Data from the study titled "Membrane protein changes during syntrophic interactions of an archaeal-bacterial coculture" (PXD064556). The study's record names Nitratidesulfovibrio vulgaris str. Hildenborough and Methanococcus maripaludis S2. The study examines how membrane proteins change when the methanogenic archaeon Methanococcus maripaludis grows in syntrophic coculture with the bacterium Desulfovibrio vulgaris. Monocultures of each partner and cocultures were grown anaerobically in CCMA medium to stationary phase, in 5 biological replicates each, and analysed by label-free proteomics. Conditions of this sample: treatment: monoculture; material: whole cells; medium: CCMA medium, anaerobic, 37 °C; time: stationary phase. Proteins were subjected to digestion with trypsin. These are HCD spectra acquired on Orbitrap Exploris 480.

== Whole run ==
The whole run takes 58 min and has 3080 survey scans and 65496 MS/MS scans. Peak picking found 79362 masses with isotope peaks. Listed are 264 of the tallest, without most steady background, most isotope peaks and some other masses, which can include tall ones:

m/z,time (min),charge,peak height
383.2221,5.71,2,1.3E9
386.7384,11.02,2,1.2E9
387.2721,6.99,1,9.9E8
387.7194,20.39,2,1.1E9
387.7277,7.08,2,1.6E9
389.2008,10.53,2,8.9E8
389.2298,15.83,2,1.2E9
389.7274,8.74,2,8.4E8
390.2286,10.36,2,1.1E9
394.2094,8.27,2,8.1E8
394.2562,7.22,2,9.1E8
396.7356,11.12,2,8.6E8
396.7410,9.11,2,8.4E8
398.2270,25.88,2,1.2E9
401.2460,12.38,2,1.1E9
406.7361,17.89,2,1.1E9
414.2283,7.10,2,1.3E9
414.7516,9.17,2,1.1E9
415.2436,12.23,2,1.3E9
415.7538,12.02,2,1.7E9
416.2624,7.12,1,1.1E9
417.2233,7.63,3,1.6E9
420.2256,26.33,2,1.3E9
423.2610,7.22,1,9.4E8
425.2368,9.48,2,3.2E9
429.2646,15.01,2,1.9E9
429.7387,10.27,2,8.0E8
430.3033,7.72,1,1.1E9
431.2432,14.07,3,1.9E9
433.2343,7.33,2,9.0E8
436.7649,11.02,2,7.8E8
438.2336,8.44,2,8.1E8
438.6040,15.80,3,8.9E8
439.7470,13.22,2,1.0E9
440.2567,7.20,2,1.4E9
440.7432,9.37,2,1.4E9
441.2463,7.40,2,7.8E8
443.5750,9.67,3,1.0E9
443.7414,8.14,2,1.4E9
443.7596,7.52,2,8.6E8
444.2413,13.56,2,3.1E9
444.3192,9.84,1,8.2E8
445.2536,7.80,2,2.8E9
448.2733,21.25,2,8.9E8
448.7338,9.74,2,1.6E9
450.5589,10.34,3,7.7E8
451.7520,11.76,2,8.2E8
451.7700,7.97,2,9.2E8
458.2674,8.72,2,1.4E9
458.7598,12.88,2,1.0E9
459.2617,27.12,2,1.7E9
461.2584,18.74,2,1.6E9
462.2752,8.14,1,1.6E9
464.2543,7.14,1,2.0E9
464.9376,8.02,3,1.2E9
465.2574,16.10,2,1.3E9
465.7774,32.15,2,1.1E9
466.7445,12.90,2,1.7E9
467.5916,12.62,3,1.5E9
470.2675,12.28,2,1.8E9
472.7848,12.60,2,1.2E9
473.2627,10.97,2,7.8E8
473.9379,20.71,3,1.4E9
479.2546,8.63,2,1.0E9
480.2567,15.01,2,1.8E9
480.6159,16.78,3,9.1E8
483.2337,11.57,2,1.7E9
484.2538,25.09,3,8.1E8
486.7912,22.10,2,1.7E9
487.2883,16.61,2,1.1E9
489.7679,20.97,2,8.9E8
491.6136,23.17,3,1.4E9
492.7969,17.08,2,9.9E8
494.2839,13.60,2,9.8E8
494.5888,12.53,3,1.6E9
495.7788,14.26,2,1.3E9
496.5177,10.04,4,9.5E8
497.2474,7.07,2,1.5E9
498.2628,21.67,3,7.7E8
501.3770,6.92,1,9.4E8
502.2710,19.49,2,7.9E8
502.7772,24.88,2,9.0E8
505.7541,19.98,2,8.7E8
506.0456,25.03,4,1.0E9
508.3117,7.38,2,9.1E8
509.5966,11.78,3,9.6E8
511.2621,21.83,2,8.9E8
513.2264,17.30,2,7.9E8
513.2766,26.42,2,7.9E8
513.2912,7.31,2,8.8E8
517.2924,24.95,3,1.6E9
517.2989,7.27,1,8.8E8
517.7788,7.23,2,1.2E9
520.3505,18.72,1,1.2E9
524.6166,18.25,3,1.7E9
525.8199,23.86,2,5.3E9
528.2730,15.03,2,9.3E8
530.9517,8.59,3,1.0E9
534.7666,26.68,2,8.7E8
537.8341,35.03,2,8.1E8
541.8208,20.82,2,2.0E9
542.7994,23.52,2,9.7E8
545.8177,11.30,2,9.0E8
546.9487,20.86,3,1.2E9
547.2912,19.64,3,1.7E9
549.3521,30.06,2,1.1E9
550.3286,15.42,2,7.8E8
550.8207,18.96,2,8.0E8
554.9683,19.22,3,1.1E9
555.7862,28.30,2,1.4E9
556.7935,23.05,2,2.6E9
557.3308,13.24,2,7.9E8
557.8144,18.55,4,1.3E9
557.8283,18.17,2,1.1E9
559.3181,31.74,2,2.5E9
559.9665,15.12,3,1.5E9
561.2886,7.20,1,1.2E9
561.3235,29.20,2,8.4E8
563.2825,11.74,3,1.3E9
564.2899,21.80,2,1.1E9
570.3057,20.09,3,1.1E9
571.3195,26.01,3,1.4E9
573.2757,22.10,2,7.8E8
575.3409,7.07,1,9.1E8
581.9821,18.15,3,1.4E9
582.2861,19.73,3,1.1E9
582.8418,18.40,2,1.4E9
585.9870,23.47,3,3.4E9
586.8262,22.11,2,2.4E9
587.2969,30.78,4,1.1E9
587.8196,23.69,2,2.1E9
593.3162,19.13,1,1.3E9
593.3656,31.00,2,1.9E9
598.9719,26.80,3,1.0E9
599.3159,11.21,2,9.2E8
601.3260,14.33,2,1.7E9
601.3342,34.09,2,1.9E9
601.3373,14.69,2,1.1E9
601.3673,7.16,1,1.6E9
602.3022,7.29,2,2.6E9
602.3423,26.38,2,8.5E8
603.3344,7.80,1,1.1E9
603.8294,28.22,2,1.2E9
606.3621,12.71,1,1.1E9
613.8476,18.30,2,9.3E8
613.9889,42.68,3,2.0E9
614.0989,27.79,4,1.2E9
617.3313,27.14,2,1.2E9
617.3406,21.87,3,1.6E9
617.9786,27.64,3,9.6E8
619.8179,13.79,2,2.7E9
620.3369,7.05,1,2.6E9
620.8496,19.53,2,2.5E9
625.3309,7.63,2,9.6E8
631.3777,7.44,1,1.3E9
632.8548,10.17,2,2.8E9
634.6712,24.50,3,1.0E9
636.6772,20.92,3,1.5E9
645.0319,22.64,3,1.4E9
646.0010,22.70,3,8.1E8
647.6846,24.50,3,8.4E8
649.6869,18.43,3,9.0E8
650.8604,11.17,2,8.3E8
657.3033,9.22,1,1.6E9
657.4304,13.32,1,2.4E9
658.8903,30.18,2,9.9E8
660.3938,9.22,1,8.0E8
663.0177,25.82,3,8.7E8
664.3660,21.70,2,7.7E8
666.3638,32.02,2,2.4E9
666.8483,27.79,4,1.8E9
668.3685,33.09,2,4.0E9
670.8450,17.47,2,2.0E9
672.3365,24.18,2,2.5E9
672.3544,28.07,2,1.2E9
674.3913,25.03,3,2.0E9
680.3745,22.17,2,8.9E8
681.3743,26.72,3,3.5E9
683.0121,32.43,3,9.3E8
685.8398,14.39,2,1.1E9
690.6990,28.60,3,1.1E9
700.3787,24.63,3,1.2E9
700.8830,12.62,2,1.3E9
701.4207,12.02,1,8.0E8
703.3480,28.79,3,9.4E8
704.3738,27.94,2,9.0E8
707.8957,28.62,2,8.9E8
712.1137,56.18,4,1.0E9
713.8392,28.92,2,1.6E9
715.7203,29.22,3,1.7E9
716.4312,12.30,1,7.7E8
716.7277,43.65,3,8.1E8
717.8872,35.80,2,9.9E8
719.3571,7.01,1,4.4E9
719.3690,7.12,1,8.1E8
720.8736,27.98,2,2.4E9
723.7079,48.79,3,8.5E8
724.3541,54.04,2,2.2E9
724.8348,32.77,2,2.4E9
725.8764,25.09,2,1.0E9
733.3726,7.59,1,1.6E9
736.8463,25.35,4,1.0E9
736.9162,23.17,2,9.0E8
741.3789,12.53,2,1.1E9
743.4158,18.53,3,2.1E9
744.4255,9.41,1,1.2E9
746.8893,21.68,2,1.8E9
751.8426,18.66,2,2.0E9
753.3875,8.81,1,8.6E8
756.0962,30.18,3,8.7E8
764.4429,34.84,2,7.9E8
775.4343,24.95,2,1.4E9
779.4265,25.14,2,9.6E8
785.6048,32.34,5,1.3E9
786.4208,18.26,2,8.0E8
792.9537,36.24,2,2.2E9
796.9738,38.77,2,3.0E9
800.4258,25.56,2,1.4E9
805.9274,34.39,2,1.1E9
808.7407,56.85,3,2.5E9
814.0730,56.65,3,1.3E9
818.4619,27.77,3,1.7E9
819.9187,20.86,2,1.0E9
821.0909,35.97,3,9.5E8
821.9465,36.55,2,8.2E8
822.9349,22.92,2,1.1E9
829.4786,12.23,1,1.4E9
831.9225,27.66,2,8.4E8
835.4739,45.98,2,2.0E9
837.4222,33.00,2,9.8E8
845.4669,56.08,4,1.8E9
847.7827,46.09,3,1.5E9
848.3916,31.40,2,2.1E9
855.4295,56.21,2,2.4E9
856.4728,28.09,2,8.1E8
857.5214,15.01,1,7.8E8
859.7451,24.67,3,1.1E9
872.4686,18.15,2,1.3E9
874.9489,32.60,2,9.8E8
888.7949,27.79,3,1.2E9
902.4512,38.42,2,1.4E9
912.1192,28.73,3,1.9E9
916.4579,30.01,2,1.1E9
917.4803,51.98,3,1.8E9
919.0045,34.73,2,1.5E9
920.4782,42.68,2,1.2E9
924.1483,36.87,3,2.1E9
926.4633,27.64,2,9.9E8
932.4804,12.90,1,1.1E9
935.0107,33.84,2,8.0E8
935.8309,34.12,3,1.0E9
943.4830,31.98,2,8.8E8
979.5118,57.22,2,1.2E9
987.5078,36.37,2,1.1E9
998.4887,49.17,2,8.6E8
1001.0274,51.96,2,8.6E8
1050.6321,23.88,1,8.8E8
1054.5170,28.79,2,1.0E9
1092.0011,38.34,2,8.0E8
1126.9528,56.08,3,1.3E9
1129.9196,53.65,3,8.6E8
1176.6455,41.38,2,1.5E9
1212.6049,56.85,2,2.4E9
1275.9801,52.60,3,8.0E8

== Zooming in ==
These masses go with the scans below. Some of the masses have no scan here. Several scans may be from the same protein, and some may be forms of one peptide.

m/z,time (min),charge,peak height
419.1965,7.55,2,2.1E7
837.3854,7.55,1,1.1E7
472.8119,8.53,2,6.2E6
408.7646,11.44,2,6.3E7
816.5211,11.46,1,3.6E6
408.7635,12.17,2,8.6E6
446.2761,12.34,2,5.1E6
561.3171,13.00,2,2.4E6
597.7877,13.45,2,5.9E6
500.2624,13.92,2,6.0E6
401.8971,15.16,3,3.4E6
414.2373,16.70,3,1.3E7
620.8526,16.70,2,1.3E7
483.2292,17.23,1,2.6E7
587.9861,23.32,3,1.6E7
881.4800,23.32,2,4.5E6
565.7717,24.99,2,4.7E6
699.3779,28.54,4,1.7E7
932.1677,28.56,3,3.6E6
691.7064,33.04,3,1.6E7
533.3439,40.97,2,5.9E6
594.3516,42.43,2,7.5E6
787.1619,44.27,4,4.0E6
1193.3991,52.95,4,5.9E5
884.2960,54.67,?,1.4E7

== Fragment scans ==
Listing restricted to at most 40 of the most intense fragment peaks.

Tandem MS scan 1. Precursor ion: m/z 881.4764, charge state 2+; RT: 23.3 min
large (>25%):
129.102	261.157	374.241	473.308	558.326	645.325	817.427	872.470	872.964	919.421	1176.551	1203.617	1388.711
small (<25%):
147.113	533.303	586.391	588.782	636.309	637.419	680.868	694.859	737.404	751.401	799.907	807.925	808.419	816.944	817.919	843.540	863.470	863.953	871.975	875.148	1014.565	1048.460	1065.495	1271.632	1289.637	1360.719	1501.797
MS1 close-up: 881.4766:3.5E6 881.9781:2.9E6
Likeliest peptide: ELFREEDEKIVLNK
Confidence in the match: 99%
Marked peaks: precursor-NH3(2+) 872.964 | precursor-H2O(2+) 872.470 | y3 374.241 | y1-H2O 129.102 | y2 261.157 | b7 919.421 | b11 1388.711 | y4 473.308 | b10(2+) 645.325 | b9 1176.551 | b10 1289.637 | b13(2+) 808.419 | b11(2+) 694.859 | b8 1048.460 | b12 1501.797 | y7 843.540 | b12(2+) 751.401 | y1 147.113 | b9(2+) 588.782 | b13-NH3(2+) 799.907 | a11 1360.719 | y5 586.391 | b10-H2O 1271.632

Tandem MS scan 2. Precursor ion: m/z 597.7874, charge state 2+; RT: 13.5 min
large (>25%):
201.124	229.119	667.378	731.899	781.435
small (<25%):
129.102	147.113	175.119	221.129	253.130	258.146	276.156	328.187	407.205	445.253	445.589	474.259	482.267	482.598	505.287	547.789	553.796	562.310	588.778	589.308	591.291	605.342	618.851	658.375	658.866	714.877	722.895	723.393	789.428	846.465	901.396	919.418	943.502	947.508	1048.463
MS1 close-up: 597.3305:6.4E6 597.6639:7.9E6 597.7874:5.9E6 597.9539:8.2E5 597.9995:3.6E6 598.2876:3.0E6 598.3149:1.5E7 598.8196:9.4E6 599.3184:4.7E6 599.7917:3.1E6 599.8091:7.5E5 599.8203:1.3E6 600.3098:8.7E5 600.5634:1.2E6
Compared with scan 1, the neutral mass is about 567.38 Da lighter. Shared peaks include that scan's b7, b8 and y1. Moved by the same mass: that scan's y7 to 276.156 (y2 here).
Likeliest peptide: ELFREEDEK
Confidence in the match: 50%
Runners-up: another sequence or form (confidence 50%)
Marked peaks: b7 919.418 | y2 276.156 | y2-H2O 258.146 | y1-H2O 129.102 | b8 1048.463 | y1 147.113 | precursor-H2O(2+) 588.778 | b7-H2O 901.396

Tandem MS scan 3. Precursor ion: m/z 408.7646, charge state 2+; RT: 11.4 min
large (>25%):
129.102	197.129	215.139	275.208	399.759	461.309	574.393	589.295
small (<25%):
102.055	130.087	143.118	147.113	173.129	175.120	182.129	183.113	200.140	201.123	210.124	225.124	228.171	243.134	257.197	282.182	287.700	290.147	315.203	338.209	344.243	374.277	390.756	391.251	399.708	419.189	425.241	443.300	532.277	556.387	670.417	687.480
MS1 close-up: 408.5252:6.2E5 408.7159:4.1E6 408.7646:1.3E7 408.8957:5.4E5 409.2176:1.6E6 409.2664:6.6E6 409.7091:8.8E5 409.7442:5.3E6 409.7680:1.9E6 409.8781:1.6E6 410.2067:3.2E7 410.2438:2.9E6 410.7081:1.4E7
Likeliest peptide: ELLSVKK
Confidence in the match: 99%
Marked peaks: y4 461.309 | precursor-H2O(2+) 399.759 | y5 574.393 | a2 215.139 | y1-H2O 129.102 | y2 275.208 | y1 147.113 | y5(2+) 287.700 | b2 243.134 | y3 374.277 | internal LS-H2O 183.113 | b2-H2O 225.124 | y1-NH3 130.087 | b4-H2O 425.241 | internal VK 228.171 | a1 102.055 | b3-H2O 338.209 | b6 670.417 | y6 687.480 | y2-H2O 257.197 | y4-H2O 443.300 | y5-H2O 556.387 | y6(2+) 344.243 | internal LS 201.123 | internal SVK 315.203 | internal LS-CO 173.129

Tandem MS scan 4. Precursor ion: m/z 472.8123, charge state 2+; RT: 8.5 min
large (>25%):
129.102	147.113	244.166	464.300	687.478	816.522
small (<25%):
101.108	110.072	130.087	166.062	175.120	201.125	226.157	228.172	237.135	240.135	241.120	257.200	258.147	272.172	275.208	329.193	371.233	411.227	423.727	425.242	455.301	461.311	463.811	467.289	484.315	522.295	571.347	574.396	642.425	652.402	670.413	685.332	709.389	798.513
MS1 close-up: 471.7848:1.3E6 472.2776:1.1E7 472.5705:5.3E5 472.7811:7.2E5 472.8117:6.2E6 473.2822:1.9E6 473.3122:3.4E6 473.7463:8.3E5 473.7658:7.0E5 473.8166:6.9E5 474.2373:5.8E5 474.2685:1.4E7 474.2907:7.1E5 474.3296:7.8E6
Against scan 3, the neutral mass is about 128.10 Da heavier. The peaks in common include that scan's y1, y2, y4, y5 and y6. Shifted by that mass: that scan's b2 to 371.233 (b3 here), b6 to 798.513 (b7 here).
Likeliest peptide: KELLSVKK
Confidence in the match: 99%
Marked peaks: y1-H2O 129.102 | y7 816.522 | precursor-NH3(2+) 464.300 | y1 147.113 | y6 687.478 | y1-NH3 130.087 | b7 798.513 | b6 670.413 | y4 461.311 | y2 275.208 | b2-H2O 240.135 | y5 574.396 | precursor-H2O(2+) 463.811 | b2-NH3 241.120 | b2 258.147 | a6 642.425 | b3 371.233 | a1 101.108 | y2-H2O 257.200 | b4 484.315 | b4-NH3 467.289 | internal LS 201.125 | internal VK 228.172 | b6-H2O 652.402 | b5 571.347

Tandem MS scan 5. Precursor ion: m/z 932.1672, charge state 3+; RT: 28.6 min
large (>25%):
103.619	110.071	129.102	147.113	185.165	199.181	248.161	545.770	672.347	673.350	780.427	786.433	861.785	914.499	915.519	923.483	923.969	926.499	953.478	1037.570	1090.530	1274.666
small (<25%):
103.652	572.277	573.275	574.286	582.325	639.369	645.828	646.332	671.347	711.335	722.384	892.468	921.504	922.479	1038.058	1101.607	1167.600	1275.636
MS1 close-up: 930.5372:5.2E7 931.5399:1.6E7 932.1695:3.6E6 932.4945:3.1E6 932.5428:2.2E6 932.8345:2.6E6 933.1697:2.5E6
Likeliest peptide: LVEDHKNILTIIDTVHNKYNADTK
Confidence in the match: 90%
Marked peaks: y2 248.161 | precursor-NH3(3+) 926.499 | y1-H2O 129.102 | y9 1090.530 | imm(H) 110.071 | a2 185.165 | y8 953.478 | y9(2+) 545.770 | y16(2+) 923.483 | y1 147.113 | b6 722.384 | y6 711.335 | y11(2+) 13C 646.332 | b16(2+) 921.504 | y11(2+) 645.828 | b10(2+) 582.325

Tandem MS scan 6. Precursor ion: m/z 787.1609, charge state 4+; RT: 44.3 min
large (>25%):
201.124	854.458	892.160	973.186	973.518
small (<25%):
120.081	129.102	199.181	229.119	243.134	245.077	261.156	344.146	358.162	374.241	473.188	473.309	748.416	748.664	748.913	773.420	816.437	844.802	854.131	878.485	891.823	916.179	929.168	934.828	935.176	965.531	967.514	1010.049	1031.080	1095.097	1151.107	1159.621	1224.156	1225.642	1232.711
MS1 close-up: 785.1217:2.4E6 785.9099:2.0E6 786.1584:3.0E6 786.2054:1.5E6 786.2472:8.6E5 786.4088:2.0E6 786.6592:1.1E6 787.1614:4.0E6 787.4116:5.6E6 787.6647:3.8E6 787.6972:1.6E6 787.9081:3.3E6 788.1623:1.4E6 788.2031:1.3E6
Compared with scan 1, the neutral mass is about 1383.68 Da heavier. Recurring here: scan 1's y2, y3 and y4.
Likeliest peptide: DIDELIEEGLEKELFREEDEKIVLNK
Confidence in the match: 90%
Marked peaks: a2 201.124 | y24(3+) 13C 973.518 | y21(3+) 13C 854.458 | y24(3+) 973.186 | y22(3+) 13C 892.160 | b2 229.119 | internal DE 245.077 | internal IDE 358.162 | y21(3+) 854.131 | y20(2+) 1224.156 | y20(3+) 816.437 | y1-H2O 129.102 | y22(3+) 891.823 | b3 344.146 | b4 473.188 | y19(2+) 1159.621 | y18(2+) 1095.097 | y2 261.156 | y3 374.241 | y19-NH3(2+) 1151.107 | y23(3+) 934.828 | y19(3+) 773.420 | y16(2+) 1010.049 | internal EL 243.134 | imm(F) 120.081 | y4 473.309

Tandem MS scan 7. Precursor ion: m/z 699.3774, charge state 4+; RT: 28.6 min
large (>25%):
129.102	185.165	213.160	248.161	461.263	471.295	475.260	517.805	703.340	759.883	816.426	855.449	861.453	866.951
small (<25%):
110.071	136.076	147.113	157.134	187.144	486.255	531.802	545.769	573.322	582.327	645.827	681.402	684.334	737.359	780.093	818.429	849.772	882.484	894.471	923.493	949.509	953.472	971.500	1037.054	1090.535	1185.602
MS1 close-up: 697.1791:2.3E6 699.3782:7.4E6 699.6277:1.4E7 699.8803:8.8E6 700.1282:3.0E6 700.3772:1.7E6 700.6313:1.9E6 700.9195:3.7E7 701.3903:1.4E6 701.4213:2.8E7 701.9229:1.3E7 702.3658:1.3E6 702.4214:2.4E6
Same neutral mass as scan 5, at another charge and at about the same time. The peaks in common include scan 5's b10(2+), y1, y2, y8, y9, y9(2+), y11(2+) and y16(2+).
Likeliest peptide: LVEDHKNILTIIDTVHNKYNADTK
Confidence in the match: 99%
Marked peaks: y15(2+) 866.951 | a2 185.165 | y13(2+) 759.883 | y2 248.161 | y14(2+) 816.426 | b2 213.160 | y22(3+) 861.453 | y1-H2O 129.102 | b8(2+) 475.260 | y12(2+) 703.340 | y9 1090.535 | b9(2+) 531.802 | y16(2+) 923.493 | y23(3+) 894.471 | b8 949.509 | y11(2+) 645.827 | y8 953.472 | y20(3+) 780.093 | y1 147.113 | imm(Y) 136.076 | imm(H) 110.071 | y9(2+) 545.769 | b10(2+) 582.327 | y21(3+) 818.429 | y18(2+) 1037.054 | b10-H2O(2+) 573.322

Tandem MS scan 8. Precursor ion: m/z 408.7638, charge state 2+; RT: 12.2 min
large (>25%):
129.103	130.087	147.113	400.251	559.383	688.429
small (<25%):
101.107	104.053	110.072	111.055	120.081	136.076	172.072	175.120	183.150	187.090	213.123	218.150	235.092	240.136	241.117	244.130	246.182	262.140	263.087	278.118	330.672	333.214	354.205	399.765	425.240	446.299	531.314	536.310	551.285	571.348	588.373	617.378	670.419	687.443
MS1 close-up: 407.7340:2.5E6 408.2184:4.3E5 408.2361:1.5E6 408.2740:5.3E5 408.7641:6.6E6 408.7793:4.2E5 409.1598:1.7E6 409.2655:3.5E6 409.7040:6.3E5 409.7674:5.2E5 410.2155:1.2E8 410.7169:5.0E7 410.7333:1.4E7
Compared with scan 4, this peptide measures about 128.10 Da lighter. Shared peaks include scan 4's b5, b6 and y1. Shifted by that mass: that scan's y4 to 333.214 (y3 here), y5 to 446.299 (y4 here), y6 to 559.383 (y5 here), y7 to 688.429 (y6 here).
Likeliest peptide: KELLSVK
Confidence in the match: 99%
Marked peaks: y1-H2O 129.103 | y6 688.429 | y1 147.113 | precursor-NH3(2+) 400.251 | y1-NH3 130.087 | y5 559.383 | y3 333.214 | b6 670.419 | y4 446.299 | y2 246.182 | b2-NH3 241.117 | b2-H2O 240.136 | b5 571.348 | a1 101.107 | b3-NH3 354.205

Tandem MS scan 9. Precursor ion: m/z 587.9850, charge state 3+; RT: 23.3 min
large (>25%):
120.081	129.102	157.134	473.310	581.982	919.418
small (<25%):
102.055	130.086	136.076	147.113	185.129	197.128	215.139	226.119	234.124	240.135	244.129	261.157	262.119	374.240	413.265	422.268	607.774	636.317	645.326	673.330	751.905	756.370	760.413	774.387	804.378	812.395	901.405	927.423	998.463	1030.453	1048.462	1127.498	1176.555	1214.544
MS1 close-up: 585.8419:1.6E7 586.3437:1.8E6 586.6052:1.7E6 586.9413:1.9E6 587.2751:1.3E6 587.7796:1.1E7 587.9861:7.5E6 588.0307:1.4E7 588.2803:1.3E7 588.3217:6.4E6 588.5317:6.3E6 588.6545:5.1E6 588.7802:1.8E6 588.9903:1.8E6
Same neutral mass as scan 1, at another charge and at about the same time. The peaks in common include scan 1's b7, b8, b9, b10(2+), y1, y2, y3 and y4.
Likeliest peptide: ELFREEDEKIVLNK
Confidence in the match: 99%
Marked peaks: y1-H2O 129.102 | b7 919.418 | imm(F) 120.081 | precursor-H2O(3+) 581.982 | y4 473.310 | a2 215.139 | b8 1048.462 | y1 147.113 | y7-H2O(2+) 413.265 | y3 374.240 | b7-H2O 901.405 | y2 261.157 | y12(2+) 760.413 | b8-H2O 1030.453 | y7(2+) 422.268 | b10(2+) 645.326 | b10-H2O(2+) 636.317 | y1-NH3 130.086 | a1 102.055 | b9 1176.555 | y2-NH3 244.129 | y12-NH3(2+) 751.905

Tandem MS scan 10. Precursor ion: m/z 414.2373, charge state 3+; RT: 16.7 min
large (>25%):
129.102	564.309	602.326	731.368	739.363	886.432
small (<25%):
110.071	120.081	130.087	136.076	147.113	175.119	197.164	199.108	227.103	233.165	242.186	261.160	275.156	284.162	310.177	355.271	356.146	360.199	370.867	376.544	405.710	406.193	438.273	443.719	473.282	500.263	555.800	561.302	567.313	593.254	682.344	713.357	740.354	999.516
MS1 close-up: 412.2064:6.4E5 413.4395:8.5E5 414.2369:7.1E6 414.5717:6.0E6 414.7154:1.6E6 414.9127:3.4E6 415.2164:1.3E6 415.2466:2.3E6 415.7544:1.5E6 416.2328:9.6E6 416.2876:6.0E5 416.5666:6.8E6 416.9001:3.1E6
Likeliest peptide: IKIFGDEKYK
Confidence in the match: 99%
Marked peaks: y1-H2O 129.102 | y7 886.432 | y6 739.363 | y9(2+) 564.309 | y4-H2O(2+) 275.156 | y7(2+) 443.719 | imm(F) 120.081 | internal IF-CO 233.165 | y8(2+) 500.263 | b2 242.186 | y8 999.516 | y4 567.313 | y2 310.177 | y1 147.113 | y4(2+) 284.162 | y1-NH3 130.087 | imm(Y) 136.076 | y5 682.344 | y3 438.273 | internal IF 261.160 | y9(3+) 376.544 | y9-NH3(2+) 555.800 | b3 355.271

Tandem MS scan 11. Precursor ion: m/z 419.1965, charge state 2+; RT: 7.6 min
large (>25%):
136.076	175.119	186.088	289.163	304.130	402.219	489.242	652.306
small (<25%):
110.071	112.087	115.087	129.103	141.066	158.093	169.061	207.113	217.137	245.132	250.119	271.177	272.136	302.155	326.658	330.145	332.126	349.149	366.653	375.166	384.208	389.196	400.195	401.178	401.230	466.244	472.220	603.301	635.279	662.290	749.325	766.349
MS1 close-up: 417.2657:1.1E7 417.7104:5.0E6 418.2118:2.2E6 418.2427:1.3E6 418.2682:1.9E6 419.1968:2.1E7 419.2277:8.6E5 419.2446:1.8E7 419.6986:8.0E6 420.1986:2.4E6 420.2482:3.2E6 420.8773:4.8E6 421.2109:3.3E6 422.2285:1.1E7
Likeliest peptide: ANYAENR
Confidence in the match: 99%
Marked peaks: y5 652.306 | y1 175.119 | y4 489.242 | b2 186.088 | imm(Y) 136.076 | y2 289.163 | b2-NH3 169.061 | a2 158.093 | y6-NH3 749.325 | y6-NH3(2+) 375.166 | y3-H2O 400.195 | y6 766.349 | y2-NH3 272.136 | b3 349.149 | y5-NH3 635.279 | b3-NH3 332.126 | imm(R-NH3) 112.087 | y4-NH3 472.220 | y3-NH3 401.178 | y5(2+) 326.658

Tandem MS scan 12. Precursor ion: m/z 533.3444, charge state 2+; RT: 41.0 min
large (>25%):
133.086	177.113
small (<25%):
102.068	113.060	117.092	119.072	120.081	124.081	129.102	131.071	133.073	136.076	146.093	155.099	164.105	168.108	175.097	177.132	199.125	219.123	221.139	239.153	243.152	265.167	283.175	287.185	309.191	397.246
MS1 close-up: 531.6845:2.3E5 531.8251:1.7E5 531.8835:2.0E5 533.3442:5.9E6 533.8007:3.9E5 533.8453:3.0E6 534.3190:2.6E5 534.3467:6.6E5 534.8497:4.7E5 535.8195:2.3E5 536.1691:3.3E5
Likeliest peptide: none found

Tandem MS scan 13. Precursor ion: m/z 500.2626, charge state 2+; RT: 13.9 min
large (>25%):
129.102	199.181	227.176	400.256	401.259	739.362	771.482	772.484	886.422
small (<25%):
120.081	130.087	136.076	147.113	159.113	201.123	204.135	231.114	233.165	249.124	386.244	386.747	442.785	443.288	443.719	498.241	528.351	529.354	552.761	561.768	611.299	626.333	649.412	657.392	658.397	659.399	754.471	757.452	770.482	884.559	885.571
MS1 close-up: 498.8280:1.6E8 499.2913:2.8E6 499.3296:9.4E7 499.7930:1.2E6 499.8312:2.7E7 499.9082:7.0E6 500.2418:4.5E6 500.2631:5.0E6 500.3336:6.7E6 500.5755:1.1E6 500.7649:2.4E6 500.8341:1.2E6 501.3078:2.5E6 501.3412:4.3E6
Relative to scan 10, the neutral mass is about 241.18 Da lighter. Shared peaks include scan 10's y1, y6, y7 and y7(2+).
Likeliest peptide: IFGDEKYK
Confidence in the match: 90%
Marked peaks: y1-H2O 129.102 | y6 739.362 | y7 886.422 | imm(F) 120.081 | a2 233.165 | y1 147.113 | imm(Y) 136.076 | y1-NH3 130.087 | y7(2+) 443.719
Probable second peptide in the scan: IILEKPVGK [z=2] - y2 204.135 | b2 227.176 | y4 400.256 | y5 528.351 | y6 657.392 | y7 770.482

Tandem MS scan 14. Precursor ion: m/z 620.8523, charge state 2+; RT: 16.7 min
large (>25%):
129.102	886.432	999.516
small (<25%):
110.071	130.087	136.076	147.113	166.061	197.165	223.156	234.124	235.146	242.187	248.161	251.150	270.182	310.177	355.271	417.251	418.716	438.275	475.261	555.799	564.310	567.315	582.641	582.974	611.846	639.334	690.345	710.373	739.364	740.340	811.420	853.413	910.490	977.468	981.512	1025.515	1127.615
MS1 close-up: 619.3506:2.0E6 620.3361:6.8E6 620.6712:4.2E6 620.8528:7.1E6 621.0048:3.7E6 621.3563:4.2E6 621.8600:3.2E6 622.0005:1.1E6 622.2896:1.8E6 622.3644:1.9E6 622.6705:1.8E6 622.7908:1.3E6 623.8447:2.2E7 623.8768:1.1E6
The same neutral mass as scan 10, at another charge and at about the same time. The peaks in common include that scan's y1, y2, y3, y4, y6, y7, y8 and y9(2+).
Likeliest peptide: IKIFGDEKYK
Confidence in the match: 99%
Marked peaks: y1-H2O 129.102 | y8 999.516 | y7 886.432 | y9(2+) 564.310 | b2 242.187 | y6 739.364 | b3 355.271 | y1 147.113 | imm(Y) 136.076 | y4 567.315 | y2 310.177 | y1-NH3 130.087 | y3 438.275 | y8-H2O 981.512 | y9-NH3(2+) 555.799 | y9 1127.615 | precursor-H2O(2+) 611.846
Probable second peptide in the scan: IHGTKPTVDVTAEYVTK [z=3] - y2 248.161 | b2 251.150 | y5 639.334 | y6 710.373 | y7 811.420 | y8 910.490 | y9 1025.515

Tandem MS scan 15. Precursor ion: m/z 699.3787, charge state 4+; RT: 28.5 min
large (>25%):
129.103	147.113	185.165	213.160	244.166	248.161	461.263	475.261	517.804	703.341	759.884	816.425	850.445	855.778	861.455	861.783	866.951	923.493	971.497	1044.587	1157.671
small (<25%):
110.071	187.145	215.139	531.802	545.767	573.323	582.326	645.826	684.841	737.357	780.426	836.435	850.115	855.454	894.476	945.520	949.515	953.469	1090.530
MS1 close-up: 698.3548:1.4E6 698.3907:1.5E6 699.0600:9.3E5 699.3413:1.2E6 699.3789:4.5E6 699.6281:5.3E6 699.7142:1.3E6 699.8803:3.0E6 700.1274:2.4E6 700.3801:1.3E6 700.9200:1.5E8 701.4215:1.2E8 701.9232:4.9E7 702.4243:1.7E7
Same precursor as scan 7 and at about the same time. Shared peaks include scan 7's y11(2+), y12(2+), y13(2+), y14(2+), y15(2+), y16(2+), y22(3+) and y23(3+).
Likeliest peptide: LVEDHKNILTIIDTVHNKYNADTK
Confidence in the match: 99%
Marked peaks: a2 185.165 | y15(2+) 866.951 | y13(2+) 759.884 | y2 248.161 | y22(3+) 13C 861.783 | y1-H2O 129.103 | b2 213.160 | y14(2+) 816.425 | b9-H2O 1044.587 | y12(2+) 703.341 | b8(2+) 475.261 | y16(2+) 923.493 | y22(3+) 861.455 | y1 147.113 | y9 1090.530 | b8 949.515 | y11(2+) 645.826 | b9(2+) 531.802 | internal LT-CO 187.145 | imm(H) 110.071 | y8 953.469 | y23(3+) 894.476 | b10(2+) 582.326 | internal LT 215.139 | y9(2+) 545.767 | b10-H2O(2+) 573.323 | b7 836.435

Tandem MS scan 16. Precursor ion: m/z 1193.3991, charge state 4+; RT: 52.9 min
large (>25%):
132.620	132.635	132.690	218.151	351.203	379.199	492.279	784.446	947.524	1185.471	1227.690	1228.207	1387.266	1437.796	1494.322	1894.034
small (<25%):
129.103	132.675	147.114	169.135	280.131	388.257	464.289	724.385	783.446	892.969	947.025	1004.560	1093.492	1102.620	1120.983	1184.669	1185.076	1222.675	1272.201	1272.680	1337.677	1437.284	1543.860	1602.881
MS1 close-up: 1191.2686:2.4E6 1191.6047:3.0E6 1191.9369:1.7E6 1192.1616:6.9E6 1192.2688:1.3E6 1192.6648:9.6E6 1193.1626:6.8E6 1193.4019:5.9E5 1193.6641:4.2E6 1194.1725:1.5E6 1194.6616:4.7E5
Likeliest peptide: unknown

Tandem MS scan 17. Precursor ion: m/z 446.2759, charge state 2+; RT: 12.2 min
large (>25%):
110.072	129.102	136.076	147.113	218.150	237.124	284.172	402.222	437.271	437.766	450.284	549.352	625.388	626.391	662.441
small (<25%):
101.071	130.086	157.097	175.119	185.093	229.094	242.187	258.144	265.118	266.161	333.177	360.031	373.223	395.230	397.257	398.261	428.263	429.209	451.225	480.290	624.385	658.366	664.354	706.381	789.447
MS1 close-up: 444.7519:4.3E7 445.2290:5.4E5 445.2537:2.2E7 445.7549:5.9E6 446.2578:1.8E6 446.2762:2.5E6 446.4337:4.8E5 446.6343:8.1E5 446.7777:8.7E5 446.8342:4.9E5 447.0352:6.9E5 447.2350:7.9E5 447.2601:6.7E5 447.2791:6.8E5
Likeliest peptide: unidentified

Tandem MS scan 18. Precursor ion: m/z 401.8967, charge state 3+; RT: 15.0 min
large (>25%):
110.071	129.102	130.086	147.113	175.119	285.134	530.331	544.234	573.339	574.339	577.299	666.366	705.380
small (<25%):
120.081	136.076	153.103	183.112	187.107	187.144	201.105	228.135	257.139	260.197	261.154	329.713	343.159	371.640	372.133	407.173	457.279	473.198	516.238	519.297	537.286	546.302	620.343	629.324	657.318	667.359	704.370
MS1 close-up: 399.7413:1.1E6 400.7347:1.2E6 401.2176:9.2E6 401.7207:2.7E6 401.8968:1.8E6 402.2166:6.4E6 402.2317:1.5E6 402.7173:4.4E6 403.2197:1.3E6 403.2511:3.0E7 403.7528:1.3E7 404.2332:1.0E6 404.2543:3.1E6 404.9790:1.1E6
Likeliest peptide: LNDLKYPVNK
Confidence in the match: 99%
Marked peaks: y1-H2O 129.102 | y1 147.113 | y1-NH3 130.086 | imm(Y) 136.076 | y4 457.279 | y5 620.343 | b2 228.135 | y2 261.154 | y9-NH3(2+) 537.286 | b3 343.159
Probable second peptide in the scan: HFGMAIK [z=2] - y2 260.197 | b2 285.134 | b4 473.198 | y5 519.297 | b5 544.234 | b6 657.318 | y6 666.366

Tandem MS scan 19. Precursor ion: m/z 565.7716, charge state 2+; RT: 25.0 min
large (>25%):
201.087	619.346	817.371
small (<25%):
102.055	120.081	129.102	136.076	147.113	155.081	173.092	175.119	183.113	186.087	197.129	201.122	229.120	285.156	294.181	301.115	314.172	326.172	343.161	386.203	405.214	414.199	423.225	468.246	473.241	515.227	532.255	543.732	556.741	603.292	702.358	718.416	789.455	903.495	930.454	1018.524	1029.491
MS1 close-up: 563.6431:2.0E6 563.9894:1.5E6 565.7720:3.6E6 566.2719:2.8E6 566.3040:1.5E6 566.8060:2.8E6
Likeliest peptide: unknown
A peptide near this m/z would explain some peaks: LDNAVPVEFK [z=2] - y1 147.113 | b2 229.120 | y2 294.181 | b3 343.161 | b4 414.199 | y3 423.225 | y5 619.346 | y6 718.416 | y7 789.455 | y8 903.495 | y9 1018.524

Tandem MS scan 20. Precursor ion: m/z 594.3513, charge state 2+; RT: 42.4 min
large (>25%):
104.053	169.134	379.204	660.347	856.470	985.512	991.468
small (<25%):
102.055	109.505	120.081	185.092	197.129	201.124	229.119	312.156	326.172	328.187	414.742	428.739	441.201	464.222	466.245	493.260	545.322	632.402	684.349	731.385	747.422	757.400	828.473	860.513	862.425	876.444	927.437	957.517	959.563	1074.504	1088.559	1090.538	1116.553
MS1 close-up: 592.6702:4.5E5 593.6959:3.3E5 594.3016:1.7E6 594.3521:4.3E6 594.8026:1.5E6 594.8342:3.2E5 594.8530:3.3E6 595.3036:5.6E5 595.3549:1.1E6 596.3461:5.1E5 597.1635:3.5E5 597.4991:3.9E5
Likeliest peptide: DLVLDTLSALK
Confidence in the match: 90%
Marked peaks: b2 229.119 | y8 860.513 | a2 201.124 | y7 747.422 | y9 959.563 | b3 328.187 | y6 632.402

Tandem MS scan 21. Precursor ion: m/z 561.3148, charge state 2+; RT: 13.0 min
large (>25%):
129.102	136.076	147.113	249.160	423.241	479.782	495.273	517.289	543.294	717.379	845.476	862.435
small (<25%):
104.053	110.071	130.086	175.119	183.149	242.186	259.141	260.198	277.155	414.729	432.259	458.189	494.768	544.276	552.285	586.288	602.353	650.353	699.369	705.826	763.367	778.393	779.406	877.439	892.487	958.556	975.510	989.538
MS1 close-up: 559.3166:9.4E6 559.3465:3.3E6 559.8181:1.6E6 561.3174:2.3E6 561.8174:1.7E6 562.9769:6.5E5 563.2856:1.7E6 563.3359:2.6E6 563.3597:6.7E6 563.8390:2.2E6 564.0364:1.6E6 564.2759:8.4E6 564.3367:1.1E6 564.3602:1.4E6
Likeliest peptide: YLKDENVIK
Confidence in the match: 99%
Marked peaks: y7 845.476 | y1-H2O 129.102 | imm(Y) 136.076 | a2 249.160 | y6 717.379 | y1 147.113 | y7(2+) 423.241 | y8(2+) 479.782 | b7 862.435 | y1-NH3 130.086 | b6 763.367 | y6-H2O 699.369 | y2 260.198 | y8 958.556 | b2 277.155 | y7-NH3(2+) 414.729 | internal DENV 458.189 | y5 602.353 | b8 975.510 | y2-H2O 242.186

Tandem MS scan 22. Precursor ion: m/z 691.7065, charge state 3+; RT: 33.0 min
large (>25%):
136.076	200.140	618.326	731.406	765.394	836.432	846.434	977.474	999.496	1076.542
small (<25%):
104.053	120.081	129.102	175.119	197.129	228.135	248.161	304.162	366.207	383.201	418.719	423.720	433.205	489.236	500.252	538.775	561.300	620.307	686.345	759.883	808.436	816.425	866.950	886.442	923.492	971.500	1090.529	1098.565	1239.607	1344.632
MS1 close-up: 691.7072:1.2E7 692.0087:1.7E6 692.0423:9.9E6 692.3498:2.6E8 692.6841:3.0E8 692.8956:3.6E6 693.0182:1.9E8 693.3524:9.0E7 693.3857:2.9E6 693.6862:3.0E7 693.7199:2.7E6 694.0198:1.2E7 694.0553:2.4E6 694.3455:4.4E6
Against scan 5, the neutral mass is about 721.38 Da lighter. The peaks in common include that scan's y2, y9 and y16(2+).
Likeliest peptide: NILTIIDTVHNKYNADTK
Confidence in the match: 90%
Marked peaks: imm(Y) 136.076 | a2 200.140 | y16(2+) 923.492 | y15(2+) 866.950 | b2 228.135 | y13(2+) 759.883 | y1-H2O 129.102 | y14(2+) 816.425 | y2 248.161 | y9 1090.529

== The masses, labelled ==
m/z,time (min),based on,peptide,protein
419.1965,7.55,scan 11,ANYAENR,Uncharacterized protein (Q6M0K8)
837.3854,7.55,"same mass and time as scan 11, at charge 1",ANYAENR,Uncharacterized protein (Q6M0K8)
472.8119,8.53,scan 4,KELLSVKK,Uncharacterized protein (Q6M0K8)
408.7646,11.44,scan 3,ELLSVKK,Uncharacterized protein (Q6M0K8)
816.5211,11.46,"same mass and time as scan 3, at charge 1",ELLSVKK,Uncharacterized protein (Q6M0K8)
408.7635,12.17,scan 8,KELLSVK,Uncharacterized protein (Q6M0K8)
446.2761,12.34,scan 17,unlabelled,-
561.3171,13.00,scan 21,YLKDENVIK,Uncharacterized protein (Q6M0K8)
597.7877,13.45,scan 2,ELFREEDEK (uncertain),"Uncharacterized protein (Q6M0K8), if the peptide is right"
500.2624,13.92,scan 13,IFGDEKYK,Uncharacterized protein (Q6M0K8)
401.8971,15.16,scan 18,LNDLKYPVNK,Uncharacterized protein (Q6M0K8)
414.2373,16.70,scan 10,IKIFGDEKYK,Uncharacterized protein (Q6M0K8)
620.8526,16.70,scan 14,IKIFGDEKYK,Uncharacterized protein (Q6M0K8)
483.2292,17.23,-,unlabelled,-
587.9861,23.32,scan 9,ELFREEDEKIVLNK,Uncharacterized protein (Q6M0K8)
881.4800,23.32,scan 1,ELFREEDEKIVLNK,Uncharacterized protein (Q6M0K8)
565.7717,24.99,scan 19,unlabelled,-
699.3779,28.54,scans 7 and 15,LVEDHKNILTIIDTVHNKYNADTK,Uncharacterized protein (Q6M0K8)
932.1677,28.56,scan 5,LVEDHKNILTIIDTVHNKYNADTK,Uncharacterized protein (Q6M0K8)
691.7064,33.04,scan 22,NILTIIDTVHNKYNADTK,Uncharacterized protein (Q6M0K8)
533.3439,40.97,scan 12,unlabelled,-
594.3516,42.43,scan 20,DLVLDTLSALK,Uncharacterized protein (Q6M0K8)
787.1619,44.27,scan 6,DIDELIEEGLEKELFREEDEKIVLNK,Uncharacterized protein (Q6M0K8)
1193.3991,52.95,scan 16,unlabelled,-
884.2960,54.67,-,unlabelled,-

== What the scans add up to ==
- Scans 1, 3, 4, 5, 6, 7, 8, 9, 10, 11, 13, 14, 15, 18, 20, 21 and 22: 13 peptides of Uncharacterized protein (MMP0262, Q6M0K8). These scans cover residues 34-40, 47-80, 87-107, 112-120, 166-191 and 198-205 of its 205 residues. Scan 2 may belong here too.